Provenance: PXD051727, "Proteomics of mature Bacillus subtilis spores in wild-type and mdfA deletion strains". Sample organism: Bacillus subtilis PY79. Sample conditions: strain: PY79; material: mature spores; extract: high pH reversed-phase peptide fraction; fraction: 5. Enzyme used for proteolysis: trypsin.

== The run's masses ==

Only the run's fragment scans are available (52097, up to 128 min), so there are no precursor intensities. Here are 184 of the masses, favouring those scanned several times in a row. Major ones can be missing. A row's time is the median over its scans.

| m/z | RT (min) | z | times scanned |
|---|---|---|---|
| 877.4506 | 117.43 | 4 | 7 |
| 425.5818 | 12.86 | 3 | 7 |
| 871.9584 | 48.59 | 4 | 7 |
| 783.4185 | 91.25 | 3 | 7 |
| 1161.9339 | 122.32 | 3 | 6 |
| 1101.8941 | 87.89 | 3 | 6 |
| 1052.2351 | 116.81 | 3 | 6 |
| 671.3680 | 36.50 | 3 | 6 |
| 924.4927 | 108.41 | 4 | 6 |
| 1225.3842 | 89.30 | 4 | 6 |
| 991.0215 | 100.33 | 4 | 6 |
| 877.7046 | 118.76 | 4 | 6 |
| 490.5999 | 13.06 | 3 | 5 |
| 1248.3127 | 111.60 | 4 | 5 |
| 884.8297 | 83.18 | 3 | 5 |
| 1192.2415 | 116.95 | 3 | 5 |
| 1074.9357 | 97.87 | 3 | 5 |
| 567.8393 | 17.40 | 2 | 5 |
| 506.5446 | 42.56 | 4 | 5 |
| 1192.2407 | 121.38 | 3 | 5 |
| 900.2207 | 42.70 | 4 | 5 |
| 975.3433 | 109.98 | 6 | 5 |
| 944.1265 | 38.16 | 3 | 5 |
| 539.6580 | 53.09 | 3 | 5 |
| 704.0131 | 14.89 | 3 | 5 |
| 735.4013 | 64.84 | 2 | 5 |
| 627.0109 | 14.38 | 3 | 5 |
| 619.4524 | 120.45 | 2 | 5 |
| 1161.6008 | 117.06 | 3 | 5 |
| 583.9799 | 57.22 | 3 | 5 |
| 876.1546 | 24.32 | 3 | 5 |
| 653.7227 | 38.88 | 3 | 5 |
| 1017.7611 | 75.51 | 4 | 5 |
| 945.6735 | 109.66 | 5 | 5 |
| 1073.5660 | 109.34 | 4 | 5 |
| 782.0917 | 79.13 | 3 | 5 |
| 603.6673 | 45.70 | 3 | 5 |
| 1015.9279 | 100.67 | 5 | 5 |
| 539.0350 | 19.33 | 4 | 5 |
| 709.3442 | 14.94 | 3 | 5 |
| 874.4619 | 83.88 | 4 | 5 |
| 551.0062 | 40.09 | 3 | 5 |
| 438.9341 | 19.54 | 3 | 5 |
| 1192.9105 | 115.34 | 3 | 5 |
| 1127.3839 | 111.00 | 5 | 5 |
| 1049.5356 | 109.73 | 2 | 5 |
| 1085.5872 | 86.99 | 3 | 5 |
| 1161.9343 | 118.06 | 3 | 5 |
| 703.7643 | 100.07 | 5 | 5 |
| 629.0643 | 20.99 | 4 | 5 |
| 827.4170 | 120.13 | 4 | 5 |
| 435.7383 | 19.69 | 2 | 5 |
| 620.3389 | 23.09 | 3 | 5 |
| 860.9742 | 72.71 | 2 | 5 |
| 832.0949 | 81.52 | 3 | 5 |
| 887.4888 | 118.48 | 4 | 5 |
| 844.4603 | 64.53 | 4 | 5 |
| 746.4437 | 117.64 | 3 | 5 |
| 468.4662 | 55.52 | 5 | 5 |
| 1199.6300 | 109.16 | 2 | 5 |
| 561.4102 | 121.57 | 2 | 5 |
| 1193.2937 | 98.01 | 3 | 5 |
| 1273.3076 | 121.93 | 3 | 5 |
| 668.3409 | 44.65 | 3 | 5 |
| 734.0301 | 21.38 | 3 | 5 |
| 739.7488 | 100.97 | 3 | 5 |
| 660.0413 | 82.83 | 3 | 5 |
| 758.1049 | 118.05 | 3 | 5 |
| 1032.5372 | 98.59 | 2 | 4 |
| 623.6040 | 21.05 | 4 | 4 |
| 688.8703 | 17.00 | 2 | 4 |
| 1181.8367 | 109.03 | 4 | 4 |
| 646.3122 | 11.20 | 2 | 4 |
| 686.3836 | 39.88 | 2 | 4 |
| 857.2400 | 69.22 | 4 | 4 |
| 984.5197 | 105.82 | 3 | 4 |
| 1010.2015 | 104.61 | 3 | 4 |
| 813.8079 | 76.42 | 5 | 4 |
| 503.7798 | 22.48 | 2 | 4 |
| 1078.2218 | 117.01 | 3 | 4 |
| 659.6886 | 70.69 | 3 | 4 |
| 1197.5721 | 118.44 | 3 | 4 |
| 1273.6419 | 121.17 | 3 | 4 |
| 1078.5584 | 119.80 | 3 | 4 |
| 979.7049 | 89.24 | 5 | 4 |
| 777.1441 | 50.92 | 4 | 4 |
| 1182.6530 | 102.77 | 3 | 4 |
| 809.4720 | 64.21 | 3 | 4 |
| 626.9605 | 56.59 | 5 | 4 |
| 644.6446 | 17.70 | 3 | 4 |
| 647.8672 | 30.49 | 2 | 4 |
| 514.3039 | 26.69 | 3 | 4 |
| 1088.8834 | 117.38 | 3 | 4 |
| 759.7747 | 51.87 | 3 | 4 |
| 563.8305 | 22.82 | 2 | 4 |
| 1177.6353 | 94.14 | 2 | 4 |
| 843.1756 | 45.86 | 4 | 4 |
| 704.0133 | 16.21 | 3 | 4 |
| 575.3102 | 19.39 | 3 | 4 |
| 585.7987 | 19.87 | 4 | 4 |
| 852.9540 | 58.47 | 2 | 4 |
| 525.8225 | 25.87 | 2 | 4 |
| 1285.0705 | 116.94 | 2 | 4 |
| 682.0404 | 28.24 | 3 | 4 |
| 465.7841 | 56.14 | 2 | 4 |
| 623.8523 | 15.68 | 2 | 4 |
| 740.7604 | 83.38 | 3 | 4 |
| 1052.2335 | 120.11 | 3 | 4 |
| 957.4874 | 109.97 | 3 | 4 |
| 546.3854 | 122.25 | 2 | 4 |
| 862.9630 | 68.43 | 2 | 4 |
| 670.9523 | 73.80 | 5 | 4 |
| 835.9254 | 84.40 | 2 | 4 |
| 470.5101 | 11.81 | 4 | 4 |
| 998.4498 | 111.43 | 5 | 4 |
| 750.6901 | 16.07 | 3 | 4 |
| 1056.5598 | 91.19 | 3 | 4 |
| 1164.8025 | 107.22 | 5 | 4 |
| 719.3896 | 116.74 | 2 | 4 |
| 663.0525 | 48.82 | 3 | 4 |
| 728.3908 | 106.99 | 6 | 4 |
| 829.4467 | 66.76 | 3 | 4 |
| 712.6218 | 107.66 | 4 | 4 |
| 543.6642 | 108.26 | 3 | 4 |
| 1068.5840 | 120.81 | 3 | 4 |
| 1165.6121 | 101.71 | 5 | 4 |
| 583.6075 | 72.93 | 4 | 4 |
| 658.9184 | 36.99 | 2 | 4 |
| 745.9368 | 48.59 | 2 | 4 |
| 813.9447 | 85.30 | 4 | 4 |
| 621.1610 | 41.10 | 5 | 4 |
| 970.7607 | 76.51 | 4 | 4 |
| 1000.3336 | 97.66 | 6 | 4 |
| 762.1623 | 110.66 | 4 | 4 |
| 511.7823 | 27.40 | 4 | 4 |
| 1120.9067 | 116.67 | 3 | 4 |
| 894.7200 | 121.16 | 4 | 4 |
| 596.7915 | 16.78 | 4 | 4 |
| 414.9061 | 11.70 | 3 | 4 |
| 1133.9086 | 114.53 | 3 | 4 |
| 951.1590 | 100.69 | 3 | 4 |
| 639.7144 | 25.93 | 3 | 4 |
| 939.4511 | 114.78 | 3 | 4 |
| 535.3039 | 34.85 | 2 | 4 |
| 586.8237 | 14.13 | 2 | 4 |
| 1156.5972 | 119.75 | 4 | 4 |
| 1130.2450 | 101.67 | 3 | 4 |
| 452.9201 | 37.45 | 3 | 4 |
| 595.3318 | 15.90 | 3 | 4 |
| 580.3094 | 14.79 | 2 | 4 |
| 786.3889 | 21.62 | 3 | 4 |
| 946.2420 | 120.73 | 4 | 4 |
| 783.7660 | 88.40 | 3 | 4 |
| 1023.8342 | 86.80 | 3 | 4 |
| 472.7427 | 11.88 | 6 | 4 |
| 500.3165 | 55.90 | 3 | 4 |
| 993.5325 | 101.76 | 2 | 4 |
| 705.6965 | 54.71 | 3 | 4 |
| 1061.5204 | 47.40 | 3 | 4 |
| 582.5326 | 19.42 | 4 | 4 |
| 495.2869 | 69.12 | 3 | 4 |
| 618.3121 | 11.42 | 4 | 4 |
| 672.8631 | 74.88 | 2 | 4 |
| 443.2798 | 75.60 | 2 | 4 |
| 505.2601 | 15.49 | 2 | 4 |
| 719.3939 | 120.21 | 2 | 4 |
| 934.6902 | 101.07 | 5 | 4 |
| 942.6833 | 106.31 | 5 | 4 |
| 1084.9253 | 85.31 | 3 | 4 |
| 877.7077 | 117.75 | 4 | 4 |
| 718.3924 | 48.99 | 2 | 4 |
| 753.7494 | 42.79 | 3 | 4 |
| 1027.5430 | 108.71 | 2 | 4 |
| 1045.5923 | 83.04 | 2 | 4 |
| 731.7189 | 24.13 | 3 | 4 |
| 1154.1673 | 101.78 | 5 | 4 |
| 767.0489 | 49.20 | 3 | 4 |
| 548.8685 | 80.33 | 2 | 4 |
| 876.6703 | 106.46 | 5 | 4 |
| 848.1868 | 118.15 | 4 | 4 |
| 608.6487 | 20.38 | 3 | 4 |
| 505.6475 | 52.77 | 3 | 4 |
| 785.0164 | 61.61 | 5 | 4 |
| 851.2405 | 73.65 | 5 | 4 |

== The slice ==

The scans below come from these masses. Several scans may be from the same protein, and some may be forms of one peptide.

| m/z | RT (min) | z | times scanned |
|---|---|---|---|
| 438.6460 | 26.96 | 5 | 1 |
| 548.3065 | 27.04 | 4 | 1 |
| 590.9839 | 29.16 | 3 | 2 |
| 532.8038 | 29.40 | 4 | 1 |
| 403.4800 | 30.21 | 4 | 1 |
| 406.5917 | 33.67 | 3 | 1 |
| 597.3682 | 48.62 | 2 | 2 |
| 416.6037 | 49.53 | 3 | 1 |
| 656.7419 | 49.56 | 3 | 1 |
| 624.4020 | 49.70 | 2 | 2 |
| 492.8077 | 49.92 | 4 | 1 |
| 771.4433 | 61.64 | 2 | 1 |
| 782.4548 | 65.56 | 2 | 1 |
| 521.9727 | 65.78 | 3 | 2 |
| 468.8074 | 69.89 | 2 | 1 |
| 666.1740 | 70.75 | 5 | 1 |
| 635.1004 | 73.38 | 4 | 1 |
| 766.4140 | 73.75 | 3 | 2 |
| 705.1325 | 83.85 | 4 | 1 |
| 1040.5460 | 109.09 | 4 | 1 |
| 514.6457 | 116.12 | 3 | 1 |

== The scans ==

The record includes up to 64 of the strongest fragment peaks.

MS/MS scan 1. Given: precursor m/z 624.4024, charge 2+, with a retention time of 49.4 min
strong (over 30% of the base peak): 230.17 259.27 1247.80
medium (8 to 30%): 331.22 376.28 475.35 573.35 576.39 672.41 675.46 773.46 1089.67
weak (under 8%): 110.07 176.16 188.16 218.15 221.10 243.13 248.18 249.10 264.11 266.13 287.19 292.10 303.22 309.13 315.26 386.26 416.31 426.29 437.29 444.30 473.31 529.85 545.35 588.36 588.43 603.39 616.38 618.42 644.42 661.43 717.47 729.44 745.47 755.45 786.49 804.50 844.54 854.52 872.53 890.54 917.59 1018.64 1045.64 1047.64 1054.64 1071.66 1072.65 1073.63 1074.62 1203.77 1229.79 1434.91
Top hit: (tmt)-TLEVTVK(tmt) (prob. 0.95)
Protein: Small ribosomal subunit protein uS11 (rpsK, P04969)
Peak annotations: 1247.80 [precursor]; 230.17 [intact tag]; 573.35 [b3]; 376.28 [y1]; 576.39 [y3]; 773.46 [b5]; 331.22 [b1]; 672.41 [b4]; 475.35 [y2]; 675.46 [y4]; 444.30 [b2]; 917.59 [y6]; 804.50 [y5]; 303.22 [a1]; 545.35 [a3]; 755.45 [b5-H2O]; 872.53 [b6]; 644.42 [a4]; 854.52 [b6-H2O]; 416.31 [a2]; 786.49 [y5-H2O]; 745.47 [a5]; 844.54 [a6]; 426.29 [b2-H2O]

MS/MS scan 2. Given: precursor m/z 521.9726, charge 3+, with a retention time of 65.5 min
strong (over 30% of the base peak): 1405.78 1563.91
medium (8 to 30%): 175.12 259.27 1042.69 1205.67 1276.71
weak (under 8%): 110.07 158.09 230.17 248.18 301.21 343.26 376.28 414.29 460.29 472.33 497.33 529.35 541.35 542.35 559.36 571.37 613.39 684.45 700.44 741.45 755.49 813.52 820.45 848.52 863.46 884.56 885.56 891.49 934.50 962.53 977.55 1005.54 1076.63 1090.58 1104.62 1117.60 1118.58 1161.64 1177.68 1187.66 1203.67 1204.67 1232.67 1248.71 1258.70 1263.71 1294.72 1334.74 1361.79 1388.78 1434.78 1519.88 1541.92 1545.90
Top hit: (tmt)-ALQAAGLEVTAIR, carrying a sodium ion in place of a proton (+21.982 Da) at an undetermined site (prob. 0.90)
Protein: Small ribosomal subunit protein uS11 (rpsK, P04969)
Peak annotations: 1563.91 [precursor]; 175.12 [y1]; 1205.67 [b10]; 1276.71 [b11]; 1248.71 [a11]; 230.17 [intact tag]; 1177.68 [a10]; 1187.66 [b10-H2O]; 542.35 [b3]; 1263.71 [y12]; 1104.62 [b9]; 613.39 [b4]; 559.36 [y5]; 863.46 [y8-NH3]; 414.29 [b2]; 541.35 [y5-H2O]; 1258.70 [b11-H2O]; 158.09 [y1-NH3]; 934.50 [y9-NH3]; 1076.63 [a9]; 741.45 [b6]; 301.21 [b1]; 460.29 [y4]

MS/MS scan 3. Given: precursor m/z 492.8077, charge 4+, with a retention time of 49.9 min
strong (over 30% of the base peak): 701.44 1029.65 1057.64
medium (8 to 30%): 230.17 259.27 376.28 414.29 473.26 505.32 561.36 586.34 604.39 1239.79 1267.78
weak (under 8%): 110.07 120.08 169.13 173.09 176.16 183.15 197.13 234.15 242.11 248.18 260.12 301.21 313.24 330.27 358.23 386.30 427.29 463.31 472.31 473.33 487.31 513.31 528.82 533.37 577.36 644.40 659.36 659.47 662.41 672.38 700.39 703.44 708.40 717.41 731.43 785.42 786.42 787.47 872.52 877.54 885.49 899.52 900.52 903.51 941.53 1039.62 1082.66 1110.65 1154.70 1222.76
Top hit: (tmt)-QDLNK(tmt)PLPVEK(tmt) (prob. 0.99)
Protein: ATP synthase subunit alpha (atpA, P37808)
Peak annotations: 1057.64 [b5]; 1029.65 [a5]; 701.44 [y4]; 505.32 [y2]; 230.17 [intact tag]; 473.26 [b2]; 1239.79 [a7]; 1267.78 [b7]; 604.39 [y3]; 376.28 [y1]; 586.34 [b3]; 1154.70 [b6]; 169.13 [int. PV-CO]; 472.31 [int. NK(tmt)]; 700.39 [b4]; 358.23 [b1]; 487.31 [y2-H2O]; 197.13 [int. PV]

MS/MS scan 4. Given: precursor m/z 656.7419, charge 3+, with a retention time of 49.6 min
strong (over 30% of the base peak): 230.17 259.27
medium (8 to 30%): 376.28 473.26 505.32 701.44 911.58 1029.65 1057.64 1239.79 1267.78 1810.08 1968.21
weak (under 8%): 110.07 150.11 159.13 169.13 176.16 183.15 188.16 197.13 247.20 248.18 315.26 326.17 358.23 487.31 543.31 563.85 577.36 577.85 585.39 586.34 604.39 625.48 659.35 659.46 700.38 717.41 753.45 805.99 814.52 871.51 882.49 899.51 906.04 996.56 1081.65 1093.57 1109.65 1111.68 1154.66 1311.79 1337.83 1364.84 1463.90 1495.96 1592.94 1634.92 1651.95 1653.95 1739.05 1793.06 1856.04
Same neutral mass as scan 3, at another charge and at about the same time. Recurring here: scan 3's b3, b4, b5, b7, y1, y2, y3 and y4.
Top hit: (tmt)-QDLNK(tmt)PLPVEK(tmt) (prob. 0.99)
Protein: ATP synthase subunit alpha (atpA, P37808)
Peak annotations: 230.17 [intact tag]; 701.44 [y4]; 1968.21 [precursor]; 1057.64 [b5]; 1239.79 [a7]; 911.58 [y6]; 1267.78 [b7]; 473.26 [b2]; 1029.65 [a5]; 376.28 [y1]; 505.32 [y2]; 700.38 [b4]; 358.23 [b1]; 1495.96 [y9]; 814.52 [y5]; 577.85 [b6++]; 604.39 [y3]; 586.34 [b3]; 1463.90 [b9]; 1592.94 [b10]; 1364.84 [b8]; 805.99 [y10++]; 585.39 [int. LNK(tmt)]; 487.31 [y2-H2O]; 326.17 [int. PVE]

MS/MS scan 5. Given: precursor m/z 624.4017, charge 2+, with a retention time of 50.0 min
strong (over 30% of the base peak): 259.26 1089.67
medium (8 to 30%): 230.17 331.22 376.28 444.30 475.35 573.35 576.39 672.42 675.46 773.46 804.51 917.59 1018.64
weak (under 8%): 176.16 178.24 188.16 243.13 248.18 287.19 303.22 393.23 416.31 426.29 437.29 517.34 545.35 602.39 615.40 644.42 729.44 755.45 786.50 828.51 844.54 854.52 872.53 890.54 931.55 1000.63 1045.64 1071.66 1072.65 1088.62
The same precursor as scan 1. The peaks in common include scan 1's b5, b6, y1, y2, y3, y4, y5 and y6.
Top hit: (tmt)-TLEVTVK(tmt) (prob. 0.95)
Protein: Small ribosomal subunit protein uS11 (rpsK, P04969)
Peak annotations: 230.17 [intact tag]; 573.35 [b3]; 376.28 [y1]; 773.46 [b5]; 576.39 [y3]; 331.22 [b1]; 672.42 [b4]; 675.46 [y4]; 917.59 [y6]; 475.35 [y2]; 804.51 [y5]; 444.30 [b2]; 755.45 [b5-H2O]; 872.53 [b6]; 854.52 [b6-H2O]; 303.22 [a1]; 545.35 [a3]; 615.40 [precursor-H2O++]; 644.42 [a4]; 416.31 [a2]; 786.50 [y5-H2O]; 426.29 [b2-H2O]; 243.13 [int. LE]; 844.54 [a6]

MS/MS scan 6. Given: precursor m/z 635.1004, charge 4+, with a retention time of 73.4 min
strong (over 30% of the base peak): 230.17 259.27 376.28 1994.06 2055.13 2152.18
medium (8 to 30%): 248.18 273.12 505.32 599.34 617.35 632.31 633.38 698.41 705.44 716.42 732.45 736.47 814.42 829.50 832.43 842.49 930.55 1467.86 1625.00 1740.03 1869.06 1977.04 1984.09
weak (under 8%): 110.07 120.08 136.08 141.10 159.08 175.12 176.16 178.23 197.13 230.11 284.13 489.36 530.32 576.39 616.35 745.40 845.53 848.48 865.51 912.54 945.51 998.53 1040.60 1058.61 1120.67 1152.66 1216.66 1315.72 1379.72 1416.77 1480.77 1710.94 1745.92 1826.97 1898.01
Top hit: TGNLPADEDFK(tmt)AAIEGFK(tmt)R (prob. 0.99)
Protein: ATP synthase subunit alpha (atpA, P37808)
Peak annotations: 2152.18 [y15]; 2055.13 [y14]; 230.17 [intact tag]; 1625.00 [y10]; 1869.06 [y12]; 1984.09 [y13]; 273.12 [b3]; 736.47 [y4]; 1740.03 [y11]; 159.08 [b2]; 120.08 [imm. F]; 1120.67 [y8]; 865.51 [y5]; 175.12 [y1]; 848.48 [y5-NH3]; 284.13 [int. PAD]

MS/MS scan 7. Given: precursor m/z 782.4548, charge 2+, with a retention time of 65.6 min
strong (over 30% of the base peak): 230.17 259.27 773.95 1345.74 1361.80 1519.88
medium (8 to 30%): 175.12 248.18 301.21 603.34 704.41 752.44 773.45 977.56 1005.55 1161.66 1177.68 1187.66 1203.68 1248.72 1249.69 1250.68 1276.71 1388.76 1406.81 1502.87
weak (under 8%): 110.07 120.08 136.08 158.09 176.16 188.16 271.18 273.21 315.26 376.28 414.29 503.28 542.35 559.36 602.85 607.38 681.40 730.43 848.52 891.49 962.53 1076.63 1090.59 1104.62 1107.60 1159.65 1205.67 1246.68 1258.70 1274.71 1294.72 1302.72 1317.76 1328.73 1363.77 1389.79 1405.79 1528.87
The same neutral mass as scan 2, at another charge and at about the same time. Recurring here: that scan's b1, b2, b3, b9, b10, b11, y1 and y5.
Top hit: (tmt)-ALQAAGLEVTAIR plus a sodium ion in place of a proton (+21.982 Da), site not determined (prob. 0.90)
Protein: Small ribosomal subunit protein uS11 (rpsK, P04969)
Peak annotations: 1361.80 [a12]; 773.95 [precursor-NH3++]; 230.17 [intact tag]; 1248.72 [a11]; 175.12 [y1]; 977.56 [a8]; 1276.71 [b11]; 1005.55 [b8]; 1177.68 [a10]; 1187.66 [b10-H2O]; 301.21 [b1]; 773.45 [precursor-H2O++]; 1389.79 [b12]; 273.21 [a1]; 559.36 [y5]; 1104.62 [b9]; 1205.67 [b10]; 414.29 [b2]; 158.09 [y1-NH3]; 542.35 [b3]; 1076.63 [a9]; 1246.68 [y12-NH3]; 1258.70 [b11-H2O]; 271.18 [y2-NH3]

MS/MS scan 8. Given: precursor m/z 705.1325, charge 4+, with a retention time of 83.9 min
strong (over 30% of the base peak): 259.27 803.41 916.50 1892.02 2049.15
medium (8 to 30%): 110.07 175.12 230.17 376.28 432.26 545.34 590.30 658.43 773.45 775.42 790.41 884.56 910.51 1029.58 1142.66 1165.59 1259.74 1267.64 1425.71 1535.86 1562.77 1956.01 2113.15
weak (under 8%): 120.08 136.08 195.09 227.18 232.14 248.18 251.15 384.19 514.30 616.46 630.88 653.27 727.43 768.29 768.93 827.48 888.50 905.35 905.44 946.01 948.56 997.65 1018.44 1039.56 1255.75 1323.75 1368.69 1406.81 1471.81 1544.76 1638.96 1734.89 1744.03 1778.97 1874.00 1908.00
Top hit: (tmt)-GTSDNVLLLLHGTGGNEHDLLSLGR (prob. 0.99)
Protein: Putative hydrolase MhqD (mhqD, O34842)
Peak annotations: 803.41 [b6]; 916.50 [b7]; 110.07 [imm. H]; 1029.58 [b8]; 1425.71 [y14]; 658.43 [y6]; 773.45 [y7]; 1562.77 [y15]; 910.51 [y8]; 230.17 [intact tag]; 590.30 [b4]; 775.42 [a6]; 545.34 [y5]; 1142.66 [b9]; 432.26 [y4]; 1267.64 [y12]; 175.12 [y1]; 1368.69 [y13]; 1544.76 [y15-H2O]; 195.09 [int. HG]; 1255.75 [b10]; 1908.00 [b17]; 251.15 [int. LH]; 1039.56 [y9]; 1778.97 [b16]; 227.18 [int. LL]; 888.50 [a7]; 232.14 [y2]
Likely also present: (tmt)-M(ox)K(tmt)VDLFDFELPER [z=3] - 514.30 [y4]; 790.41 [y6]; 905.44 [y7]; 948.56 [b4]; 1165.59 [y9]; 1323.75 [b7]

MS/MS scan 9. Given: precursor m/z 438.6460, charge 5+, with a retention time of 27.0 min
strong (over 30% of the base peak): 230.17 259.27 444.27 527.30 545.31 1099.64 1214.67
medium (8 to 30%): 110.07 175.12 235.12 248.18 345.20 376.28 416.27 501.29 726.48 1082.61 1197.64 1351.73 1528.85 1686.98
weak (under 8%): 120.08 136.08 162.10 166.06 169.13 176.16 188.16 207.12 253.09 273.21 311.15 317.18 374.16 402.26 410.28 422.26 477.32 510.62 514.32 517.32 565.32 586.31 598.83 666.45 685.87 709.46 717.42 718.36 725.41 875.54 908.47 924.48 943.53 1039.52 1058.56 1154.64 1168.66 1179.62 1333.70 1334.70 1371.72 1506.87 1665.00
Top hit: (tmt)-DVTPVPHN(deam)GC(cam)RPPK(tmt)R (prob. 0.98)
Protein: Small ribosomal subunit protein uS11 (rpsK, P04969)
Peak annotations: 545.31 [b3]; 1214.67 [y8]; 1099.64 [y7]; 527.30 [b3-H2O]; 444.27 [b2]; 230.17 [intact tag]; 345.20 [b1]; 1197.64 [y8-NH3]; 110.07 [imm. H]; 1351.73 [y9]; 726.48 [y4]; 1082.61 [y7-NH3]; 416.27 [a2]; 235.12 [int. PH]; 175.12 [y1]; 1334.70 [y9-NH3]; 517.32 [a3]; 207.12 [int. PH-CO]; 709.46 [y4-NH3]; 253.09 [int. HN(deam)]; 374.16 [int. GC(cam)R]

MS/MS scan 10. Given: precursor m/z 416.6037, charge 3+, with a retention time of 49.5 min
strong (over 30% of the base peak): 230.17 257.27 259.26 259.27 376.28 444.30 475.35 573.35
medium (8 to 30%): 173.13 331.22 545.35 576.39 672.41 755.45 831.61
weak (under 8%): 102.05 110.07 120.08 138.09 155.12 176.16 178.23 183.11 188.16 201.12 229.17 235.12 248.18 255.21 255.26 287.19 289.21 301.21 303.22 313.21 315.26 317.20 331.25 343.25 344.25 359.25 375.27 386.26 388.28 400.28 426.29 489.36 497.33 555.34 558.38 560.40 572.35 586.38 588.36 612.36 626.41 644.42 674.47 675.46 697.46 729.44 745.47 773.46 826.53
The same neutral mass as scan 5, at another charge and at about the same time. Recurring here: that scan's b2, b3, b4, b5, y1, y2, y3 and y4.
Top hit: (tmt)-TLEVTVK(tmt) (prob. 0.95)
Protein: Small ribosomal subunit protein uS11 (rpsK, P04969)
Peak annotations: 573.35 [b3]; 376.28 [y1]; 230.17 [intact tag]; 475.35 [y2]; 444.30 [b2]; 331.22 [b1]; 545.35 [a3]; 576.39 [y3]; 672.41 [b4]; 173.13 [int. VT-CO]; 755.45 [b5-H2O]; 303.22 [a1]; 644.42 [a4]; 773.46 [b5]; 102.05 [imm. E]; 426.29 [b2-H2O]; 201.12 [int. VT]; 359.25 [y1-NH3]; 183.11 [int. VT-H2O]; 675.46 [y4]; 558.38 [y3-H2O]; 745.47 [a5]; 555.34 [b3-H2O]

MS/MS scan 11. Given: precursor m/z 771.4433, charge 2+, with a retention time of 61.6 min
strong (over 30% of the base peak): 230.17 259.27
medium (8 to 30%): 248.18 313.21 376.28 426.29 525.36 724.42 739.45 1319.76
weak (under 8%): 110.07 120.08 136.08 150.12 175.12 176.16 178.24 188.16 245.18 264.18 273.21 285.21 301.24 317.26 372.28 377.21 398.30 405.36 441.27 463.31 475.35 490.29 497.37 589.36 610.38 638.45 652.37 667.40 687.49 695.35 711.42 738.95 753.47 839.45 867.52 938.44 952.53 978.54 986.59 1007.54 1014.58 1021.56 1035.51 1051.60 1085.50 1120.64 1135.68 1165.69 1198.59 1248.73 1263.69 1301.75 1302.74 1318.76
Top hit: (tmt)-M(ox)IVIDGGFSK(tmt) as its M+1 isotope (prob. 0.99)
Protein: Fructose-1,6-bisphosphatase class 3 (fbp, Q45597)
Peak annotations: 230.17 [intact tag]; 739.45 [precursor-CH4SO++ iso1]; 724.42 [y5]; 525.36 [b3-CH4SO]; 376.28 [y1]; 426.29 [b2-CH4SO]; 753.47 [b5-CH4SO]; 952.53 [y7]; 839.45 [y6]; 463.31 [y2]; 377.21 [b1]; 1051.60 [y8]; 638.45 [b4-CH4SO]; 120.08 [imm. F]; 490.29 [b2]; 589.36 [b3]; 667.40 [y4]; 1014.58 [b8-CH4SO]; 610.38 [y3]; 738.95 [precursor-CH4SO++]; 867.52 [b7-CH4SO]

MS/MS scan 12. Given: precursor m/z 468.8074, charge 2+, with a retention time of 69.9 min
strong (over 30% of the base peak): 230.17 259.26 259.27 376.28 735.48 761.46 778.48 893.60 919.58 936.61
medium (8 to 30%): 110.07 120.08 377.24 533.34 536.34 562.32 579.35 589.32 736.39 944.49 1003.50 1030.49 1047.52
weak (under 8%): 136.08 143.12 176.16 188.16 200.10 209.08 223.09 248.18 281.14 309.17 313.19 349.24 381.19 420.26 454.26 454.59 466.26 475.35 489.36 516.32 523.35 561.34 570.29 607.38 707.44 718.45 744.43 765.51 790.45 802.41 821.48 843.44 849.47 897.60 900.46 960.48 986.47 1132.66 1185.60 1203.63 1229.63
Top hit: none found

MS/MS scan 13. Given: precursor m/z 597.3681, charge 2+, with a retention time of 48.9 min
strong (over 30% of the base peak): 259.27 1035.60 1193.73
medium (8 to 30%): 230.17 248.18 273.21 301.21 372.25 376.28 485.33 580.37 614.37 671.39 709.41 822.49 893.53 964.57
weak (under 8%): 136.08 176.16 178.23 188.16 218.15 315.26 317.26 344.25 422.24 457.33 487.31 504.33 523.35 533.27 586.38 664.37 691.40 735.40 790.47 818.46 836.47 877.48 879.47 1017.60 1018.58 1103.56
Top hit: (tmt)-AAIEGFK(tmt) (prob. 0.99)
Protein: ATP synthase subunit alpha (atpA, P37808)
Peak annotations: 1193.73 [precursor]; 230.17 [intact tag]; 372.25 [b2]; 580.37 [y3]; 709.41 [y4]; 301.21 [b1]; 376.28 [y1]; 614.37 [b4]; 893.53 [y6]; 485.33 [b3]; 822.49 [y5]; 671.39 [b5]; 273.21 [a1]; 818.46 [b6]; 344.25 [a2]; 523.35 [y2]; 790.47 [a6]; 457.33 [a3]; 691.40 [y4-H2O]; 586.38 [a4]

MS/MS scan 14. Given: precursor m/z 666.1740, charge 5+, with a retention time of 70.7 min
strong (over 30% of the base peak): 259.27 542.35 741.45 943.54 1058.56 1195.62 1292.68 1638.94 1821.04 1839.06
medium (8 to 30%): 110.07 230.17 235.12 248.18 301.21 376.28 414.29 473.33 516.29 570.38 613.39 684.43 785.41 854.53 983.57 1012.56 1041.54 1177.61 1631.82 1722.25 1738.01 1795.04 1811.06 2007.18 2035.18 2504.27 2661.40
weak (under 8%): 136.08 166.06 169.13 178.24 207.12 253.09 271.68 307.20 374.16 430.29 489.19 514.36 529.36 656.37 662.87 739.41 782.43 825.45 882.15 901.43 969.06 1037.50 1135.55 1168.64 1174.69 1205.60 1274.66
Compared with scan 2, this peptide measures about 1762.94 Da heavier. The peaks in common include scan 2's b1, b2, b3, b4 and b6.
Top hit: (tmt)-ALQAAGLEVTAIRDVTPVPHN(deam)GC(cam)RPPK(tmt) (prob. 0.99)
Protein: Small ribosomal subunit protein uS11 (rpsK, P04969)
Peak annotations: 1058.56 [y7]; 943.54 [y6]; 1292.68 [y9]; 1839.06 [b16]; 741.45 [b6]; 1195.62 [y8]; 1638.94 [b14]; 1821.04 [b16-H2O]; 542.35 [b3]; 230.17 [intact tag]; 613.39 [b4]; 570.38 [y3]; 2007.18 [a18]; 376.28 [y1]; 1811.06 [a16]; 414.29 [b2]; 235.12 [int. PH]; 684.43 [b5]; 983.57 [b8]; 110.07 [imm. H]; 1738.01 [b15]; 854.53 [b7]; 1041.54 [y7-NH3]; 301.21 [b1]; 473.33 [y2]; 2035.18 [b18]; 207.12 [int. PH-CO]; 374.16 [int. GC(cam)R]; 514.36 [a3]; 489.19 [int. N(deam)GC(cam)R]; 253.09 [int. HN(deam)]

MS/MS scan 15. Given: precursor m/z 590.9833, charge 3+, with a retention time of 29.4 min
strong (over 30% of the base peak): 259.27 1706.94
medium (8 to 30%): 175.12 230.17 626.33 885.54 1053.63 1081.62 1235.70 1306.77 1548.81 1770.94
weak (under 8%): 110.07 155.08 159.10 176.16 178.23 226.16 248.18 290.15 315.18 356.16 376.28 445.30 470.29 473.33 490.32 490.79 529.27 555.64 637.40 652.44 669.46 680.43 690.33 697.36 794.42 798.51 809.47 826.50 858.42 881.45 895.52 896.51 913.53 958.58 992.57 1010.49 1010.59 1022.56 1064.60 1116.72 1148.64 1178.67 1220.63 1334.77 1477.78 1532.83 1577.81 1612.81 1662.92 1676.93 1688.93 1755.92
Top hit: (tmt)-TRPIESPAPGVM(ox)DR (prob. 0.99)
Protein: ATP synthase subunit alpha (atpA, P37808)
Peak annotations: 1081.62 [b8]; 1235.70 [b10]; 626.33 [y6-CH4SO]; 1053.63 [a8]; 1306.77 [a11]; 1770.94 [precursor]; 230.17 [intact tag]; 175.12 [y1]; 885.54 [a6]; 913.53 [b6]; 794.42 [y8-CH4SO]; 826.50 [b5]; 798.51 [a5]; 1532.83 [b13-CH4SO]; 690.33 [y6]; 1334.77 [b11]; 881.45 [y9-CH4SO]; 1010.59 [b7]; 896.51 [b6-NH3]; 470.29 [b2-NH3]; 529.27 [y5-CH4SO]; 1220.63 [y12-CH4SO]; 697.36 [y7-CH4SO]; 809.47 [b5-NH3]; 680.43 [b4-NH3]; 992.57 [b7-H2O]; 895.52 [b6-H2O]; 1010.49 [y10-CH4SO]; 1064.60 [b8-NH3]; 1178.67 [b9]; 858.42 [y8]; 290.15 [y2]

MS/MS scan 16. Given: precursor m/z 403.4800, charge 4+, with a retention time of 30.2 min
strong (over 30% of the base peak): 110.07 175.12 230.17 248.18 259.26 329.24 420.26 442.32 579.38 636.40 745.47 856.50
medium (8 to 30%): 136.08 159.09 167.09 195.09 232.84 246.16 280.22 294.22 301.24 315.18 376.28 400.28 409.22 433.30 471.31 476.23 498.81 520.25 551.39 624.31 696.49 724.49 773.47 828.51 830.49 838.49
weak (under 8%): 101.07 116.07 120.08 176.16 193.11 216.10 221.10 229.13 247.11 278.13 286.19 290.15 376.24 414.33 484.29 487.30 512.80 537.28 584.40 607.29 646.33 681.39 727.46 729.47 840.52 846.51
Top hit: (tmt)-VLHGHTISQYAR (prob. 0.99)
Protein: AB hydrolase superfamily protein YdjP (ydjP, O34592)
Peak annotations: 745.47 [a5]; 110.07 [imm. H]; 230.17 [intact tag]; 636.40 [b4]; 442.32 [b2]; 175.12 [y1]; 329.24 [b1]; 856.50 [b6-H2O]; 579.38 [b3]; 773.47 [b5]; 136.08 [imm. Y]; 409.22 [y3]; 520.25 [y4-NH3]; 301.24 [a1]; 246.16 [y2]; 624.31 [y5]; 167.09 [int. HG-CO]; 195.09 [int. HG]; 551.39 [a3]; 229.13 [y2-NH3]; 607.29 [y5-NH3]; 537.28 [y4]; 216.10 [int. SQ]; 101.07 [imm. Q]; 414.33 [a2]

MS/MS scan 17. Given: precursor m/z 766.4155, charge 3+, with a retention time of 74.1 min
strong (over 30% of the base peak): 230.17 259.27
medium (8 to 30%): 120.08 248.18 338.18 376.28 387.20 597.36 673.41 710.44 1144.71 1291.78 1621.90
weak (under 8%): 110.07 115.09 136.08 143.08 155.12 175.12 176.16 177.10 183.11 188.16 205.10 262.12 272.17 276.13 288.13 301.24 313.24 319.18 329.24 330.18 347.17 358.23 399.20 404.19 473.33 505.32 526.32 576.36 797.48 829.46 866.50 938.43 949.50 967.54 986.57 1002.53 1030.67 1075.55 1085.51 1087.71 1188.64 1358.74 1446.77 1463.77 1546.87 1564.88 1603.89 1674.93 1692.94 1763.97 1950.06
Top hit: (tmt)-QPAAISSTILFNQTAADYR as its M+1 isotope (prob. 0.99)
Protein: AB hydrolase superfamily protein YdjP (ydjP, O34592)
Peak annotations: 230.17 [intact tag]; 120.08 [imm. F]; 597.36 [b4]; 338.18 [y2]; 710.44 [b5]; 797.48 [b6]; 967.54 [b8-H2O]; 358.23 [b1]; 526.32 [b3]; 1085.51 [y9]; 175.12 [y1]; 136.08 [imm. Y]; 938.43 [y8]; 866.50 [b7-H2O]

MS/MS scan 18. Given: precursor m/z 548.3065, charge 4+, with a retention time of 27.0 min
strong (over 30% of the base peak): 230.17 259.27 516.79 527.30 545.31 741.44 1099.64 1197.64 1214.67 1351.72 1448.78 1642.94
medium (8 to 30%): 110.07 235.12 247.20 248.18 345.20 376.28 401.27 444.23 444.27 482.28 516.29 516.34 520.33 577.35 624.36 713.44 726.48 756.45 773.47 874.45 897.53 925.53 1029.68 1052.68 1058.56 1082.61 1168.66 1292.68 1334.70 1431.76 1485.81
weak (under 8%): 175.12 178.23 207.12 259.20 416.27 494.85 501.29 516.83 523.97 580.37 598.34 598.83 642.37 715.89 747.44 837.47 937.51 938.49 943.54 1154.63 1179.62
Top hit: (tmt)-DVTPVPHN(deam)GC(cam)RPPK(tmt)R as its M+1 isotope (prob. 0.90)
Protein: Small ribosomal subunit protein uS11 (rpsK, P04969)
Peak annotations: 1214.67 [y8]; 545.31 [b3]; 1099.64 [y7]; 1448.78 [y10]; 1197.64 [y8-NH3]; 527.30 [b3-H2O]; 741.44 [b5]; 230.17 [intact tag]; 1351.72 [y9]; 1082.61 [y7-NH3]; 1334.70 [y9-NH3]; 726.48 [y4]; 444.27 [b2]; 1431.76 [y10-NH3]; 713.44 [a5]; 235.12 [int. PH]; 624.36 [b4-H2O]; 110.07 [imm. H]; 345.20 [b1]; 416.27 [a2]; 175.12 [y1]; 642.37 [b4]; 207.12 [int. PH-CO]

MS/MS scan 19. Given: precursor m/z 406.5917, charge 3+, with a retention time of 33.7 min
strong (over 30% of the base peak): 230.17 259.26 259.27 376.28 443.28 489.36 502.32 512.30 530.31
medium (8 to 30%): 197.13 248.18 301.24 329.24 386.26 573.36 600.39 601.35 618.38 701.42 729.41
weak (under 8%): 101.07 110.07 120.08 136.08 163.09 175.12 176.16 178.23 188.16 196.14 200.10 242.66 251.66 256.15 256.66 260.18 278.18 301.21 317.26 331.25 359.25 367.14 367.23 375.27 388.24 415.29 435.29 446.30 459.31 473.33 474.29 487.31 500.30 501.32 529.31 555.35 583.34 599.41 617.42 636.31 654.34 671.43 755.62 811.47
Top hit: (tmt)-VGGSAQIK(tmt) (prob. 0.99)
Protein: ATP synthase subunit alpha (atpA, P37808)
Peak annotations: 376.28 [y1]; 530.31 [b4]; 502.32 [a4]; 512.30 [b4-H2O]; 230.17 [intact tag]; 489.36 [y2]; 443.28 [b3]; 600.39 [y3-NH3]; 573.36 [a5]; 601.35 [b5]; 386.26 [b2]; 329.24 [b1]; 729.41 [b6]; 301.24 [a1]; 701.42 [a6]; 599.41 [y3-H2O]; 415.29 [a3]; 101.07 [imm. Q]; 617.42 [y3]; 278.18 [y6+++]; 583.34 [b5-H2O]; 359.25 [y1-NH3]; 200.10 [int. AQ]; 671.43 [y4-NH3]

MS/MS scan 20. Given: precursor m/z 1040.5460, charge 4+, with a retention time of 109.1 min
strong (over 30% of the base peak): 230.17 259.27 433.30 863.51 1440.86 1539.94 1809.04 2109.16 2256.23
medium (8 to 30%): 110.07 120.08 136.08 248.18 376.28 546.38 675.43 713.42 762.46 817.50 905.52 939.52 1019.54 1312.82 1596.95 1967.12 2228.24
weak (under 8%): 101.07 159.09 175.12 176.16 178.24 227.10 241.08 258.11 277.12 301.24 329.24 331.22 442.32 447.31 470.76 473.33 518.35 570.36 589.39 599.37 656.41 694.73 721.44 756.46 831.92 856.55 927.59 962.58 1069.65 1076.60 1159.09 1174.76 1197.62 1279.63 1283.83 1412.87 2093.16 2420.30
Top hit: (tmt)-VIFLDK(tmt)HEVGPDWNFYQEEFENVTSEIGK(tmt) as its M+2 isotope (prob. 0.95)
Protein: Sensor histidine kinase ComP (comP, Q99027)
Peak annotations: 2109.16 [b14]; 1809.04 [b12]; 2256.23 [b15]; 1440.86 [b8]; 230.17 [intact tag]; 433.30 [y2]; 1539.94 [b9]; 863.51 [y6]; 376.28 [y1]; 546.38 [y3]; 120.08 [imm. F]; 817.50 [b5]; 1596.95 [b10]; 762.46 [y5]; 136.08 [imm. Y]; 110.07 [imm. H]; 2228.24 [a15]; 675.43 [y4]; 329.24 [b1]; 1174.76 [b6]; 656.41 [b7++]; 442.32 [b2]; 1412.87 [a8]; 589.39 [b3]; 962.58 [y7]; 101.07 [imm. Q]; 301.24 [a1]; 159.09 [imm. W]; 277.12 [int. EF]; 258.11 [int. QE]

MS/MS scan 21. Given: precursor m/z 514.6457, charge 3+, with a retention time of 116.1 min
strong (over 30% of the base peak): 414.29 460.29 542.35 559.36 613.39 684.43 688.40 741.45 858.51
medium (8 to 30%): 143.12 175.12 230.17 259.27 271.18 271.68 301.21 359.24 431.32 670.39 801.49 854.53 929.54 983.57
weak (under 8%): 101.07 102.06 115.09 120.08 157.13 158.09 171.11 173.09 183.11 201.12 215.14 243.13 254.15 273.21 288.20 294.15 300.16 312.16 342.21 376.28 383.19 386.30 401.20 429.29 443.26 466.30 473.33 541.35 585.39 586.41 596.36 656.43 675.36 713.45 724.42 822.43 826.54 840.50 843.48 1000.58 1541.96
Against scan 7, the neutral mass is about 21.98 Da lighter. Recurring here: scan 7's b1, b2, b3, y1 and y5. Shifted by that mass: scan 7's b8 to 983.57.
Top hit: (tmt)-ALQAAGLEVTAIR (prob. 0.99)
Protein: Small ribosomal subunit protein uS11 (rpsK, P04969)
Peak annotations: 741.45 [b6]; 613.39 [b4]; 542.35 [b3]; 688.40 [y6]; 559.36 [y5]; 858.51 [y8]; 460.29 [y4]; 414.29 [b2]; 684.43 [b5]; 175.12 [y1]; 301.21 [b1]; 670.39 [y6-H2O]; 359.24 [y3]; 929.54 [y9]; 143.12 [int. GL-CO]; 801.49 [y7]; 230.17 [intact tag]; 854.53 [b7]; 983.57 [b8]; 271.18 [y2-NH3]; 585.39 [a4]; 288.20 [y2]; 171.11 [int. GL]; 1000.58 [y10]; 656.43 [a5]; 386.30 [a2]; 342.21 [y3-NH3]; 243.13 [int. LE]; 840.50 [y8-H2O]; 183.11 [int. VT-H2O]; 724.42 [b6-NH3]; 201.12 [int. VT]; 443.26 [y4-NH3]; 826.54 [a7]; 300.16 [int. GLE]; 273.21 [a1]; 541.35 [y5-H2O]; 596.36 [b4-NH3]; 215.14 [int. LE-CO]; 713.45 [a6]; 158.09 [y1-NH3]; 101.07 [imm. Q]; 102.06 [imm. E]; 173.09 [int. TA]; 401.20 [int. EVTA]

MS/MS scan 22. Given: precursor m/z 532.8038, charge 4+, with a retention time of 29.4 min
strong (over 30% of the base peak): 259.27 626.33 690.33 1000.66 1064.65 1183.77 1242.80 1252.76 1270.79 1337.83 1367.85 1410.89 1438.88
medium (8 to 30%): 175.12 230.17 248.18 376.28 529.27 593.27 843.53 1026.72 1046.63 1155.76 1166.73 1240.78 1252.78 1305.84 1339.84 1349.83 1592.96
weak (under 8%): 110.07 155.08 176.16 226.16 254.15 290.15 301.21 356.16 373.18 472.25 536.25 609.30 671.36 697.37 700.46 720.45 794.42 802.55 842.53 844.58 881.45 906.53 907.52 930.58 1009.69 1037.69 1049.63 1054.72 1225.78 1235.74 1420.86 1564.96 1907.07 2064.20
Against scan 15, this peptide measures about 357.26 Da heavier. The peaks in common include scan 15's y1, y2 and y6. Moved by the same mass: that scan's b5 to 1183.77 (b6 here), b6 to 1270.79 (b7 here), b7 to 1367.85 (b8 here), b8 to 1438.88 (b9 here), b10 to 1592.96 (b11 here).
Top hit: (tmt)-K(tmt)TRPIESPAPGVM(ox)DR (prob. 0.99)
Protein: ATP synthase subunit alpha (atpA, P37808)
Peak annotations: 1270.79 [b7]; 1242.80 [a7]; 626.33 [y6-CH4SO]; 1410.89 [a9]; 1438.88 [b9]; 1183.77 [b6]; 1367.85 [b8]; 690.33 [y6]; 1155.76 [a6]; 529.27 [y5-CH4SO]; 1339.84 [a8]; 1349.83 [b8-H2O]; 1252.78 [b7-H2O]; 593.27 [y5]; 230.17 [intact tag]; 1026.72 [a5]; 175.12 [y1]; 1592.96 [b11]; 1166.73 [b6-NH3]; 1037.69 [b5-NH3]; 697.37 [y7-CH4SO]; 844.58 [b3]; 373.18 [y3-CH4SO]; 472.25 [y4-CH4SO]; 794.42 [y8-CH4SO]; 1054.72 [b5]; 1564.96 [a11]; 1420.86 [b9-H2O]; 881.45 [y9-CH4SO]; 290.15 [y2]; 536.25 [y4]; 254.15 [int. PGV]

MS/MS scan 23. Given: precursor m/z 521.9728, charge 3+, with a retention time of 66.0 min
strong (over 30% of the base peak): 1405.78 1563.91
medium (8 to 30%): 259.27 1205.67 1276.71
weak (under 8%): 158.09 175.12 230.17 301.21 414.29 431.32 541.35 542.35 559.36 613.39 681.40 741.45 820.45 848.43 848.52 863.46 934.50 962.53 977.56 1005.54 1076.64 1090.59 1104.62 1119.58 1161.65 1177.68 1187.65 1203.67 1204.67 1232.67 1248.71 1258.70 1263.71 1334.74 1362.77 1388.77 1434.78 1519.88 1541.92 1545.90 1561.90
Same precursor as scan 2. Recurring here: scan 2's b4, b6, b9, b10, b11, y1, y5 and y12.
Top hit: (tmt)-ALQAAGLEVTAIR plus a sodium ion in place of a proton (+21.982 Da), site not determined (prob. 0.90)
Protein: Small ribosomal subunit protein uS11 (rpsK, P04969)
Peak annotations: 1563.91 [precursor]; 1276.71 [b11]; 1205.67 [b10]; 175.12 [y1]; 1248.71 [a11]; 1177.68 [a10]; 542.35 [b3]; 1263.71 [y12]; 230.17 [intact tag]; 863.46 [y8-NH3]; 1104.62 [b9]; 559.36 [y5]; 613.39 [b4]; 414.29 [b2]; 934.50 [y9-NH3]; 1258.70 [b11-H2O]; 1076.64 [a9]; 741.45 [b6]; 301.21 [b1]; 158.09 [y1-NH3]; 541.35 [y5-H2O]

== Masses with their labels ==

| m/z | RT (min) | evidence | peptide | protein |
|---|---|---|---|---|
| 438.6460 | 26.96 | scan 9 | (tmt)-DVTPVPHN(deam)GC(cam)RPPK(tmt)R | rpsK |
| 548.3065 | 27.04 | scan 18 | (tmt)-DVTPVPHN(deam)GC(cam)RPPK(tmt)R as its M+1 isotope | rpsK |
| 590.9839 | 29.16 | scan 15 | (tmt)-TRPIESPAPGVM(ox)DR | atpA |
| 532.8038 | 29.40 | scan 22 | (tmt)-K(tmt)TRPIESPAPGVM(ox)DR | atpA |
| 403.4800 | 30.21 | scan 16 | (tmt)-VLHGHTISQYAR | ydjP |
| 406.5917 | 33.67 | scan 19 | (tmt)-VGGSAQIK(tmt) | atpA |
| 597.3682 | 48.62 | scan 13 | (tmt)-AAIEGFK(tmt) | atpA |
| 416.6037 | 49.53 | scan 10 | (tmt)-TLEVTVK(tmt) | rpsK |
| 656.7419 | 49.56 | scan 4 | (tmt)-QDLNK(tmt)PLPVEK(tmt) | atpA |
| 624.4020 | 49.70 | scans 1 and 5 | (tmt)-TLEVTVK(tmt) | rpsK |
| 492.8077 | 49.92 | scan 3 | (tmt)-QDLNK(tmt)PLPVEK(tmt) | atpA |
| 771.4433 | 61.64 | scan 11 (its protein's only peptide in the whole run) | (tmt)-M(ox)IVIDGGFSK(tmt) as its M+1 isotope | fbp (rests on one peptide) |
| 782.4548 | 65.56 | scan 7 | (tmt)-ALQAAGLEVTAIR and a sodium ion in place of a proton (+21.982 Da), position not fixed by the fragments | rpsK |
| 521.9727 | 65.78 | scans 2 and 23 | (tmt)-ALQAAGLEVTAIR + a sodium ion in place of a proton (+21.982 Da) (site open) | rpsK |
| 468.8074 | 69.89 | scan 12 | unknown | - |
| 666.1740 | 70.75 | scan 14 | (tmt)-ALQAAGLEVTAIRDVTPVPHN(deam)GC(cam)RPPK(tmt) | rpsK |
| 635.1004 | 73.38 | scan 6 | TGNLPADEDFK(tmt)AAIEGFK(tmt)R | atpA |
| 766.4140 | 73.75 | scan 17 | (tmt)-QPAAISSTILFNQTAADYR as its M+1 isotope | ydjP |
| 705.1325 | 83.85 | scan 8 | (tmt)-GTSDNVLLLLHGTGGNEHDLLSLGR | mhqD |
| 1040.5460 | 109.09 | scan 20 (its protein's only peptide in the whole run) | (tmt)-VIFLDK(tmt)HEVGPDWNFYQEEFENVTSEIGK(tmt) as its M+2 isotope | comP (rests on one peptide) |
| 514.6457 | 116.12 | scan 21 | (tmt)-ALQAAGLEVTAIR | rpsK |

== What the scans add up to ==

- Scans 1, 2, 5, 7, 9, 10, 14, 18, 21 and 23: 4 peptides of Small ribosomal subunit protein uS11 (rpsK, P04969). These scans cover residues 83-89 and 101-128 of its 131 residues.
- Scans 3, 4, 6, 13, 15, 19 and 22: 6 peptides of ATP synthase subunit alpha (atpA, P37808). These scans cover residues 125-139, 366-373, 422-432 and 478-496 of its 502 residues.
- Scans 16 and 17: 2 peptides of AB hydrolase superfamily protein YdjP (ydjP, O34592). These scans cover residues 63-74 and 182-200 of its 271 residues.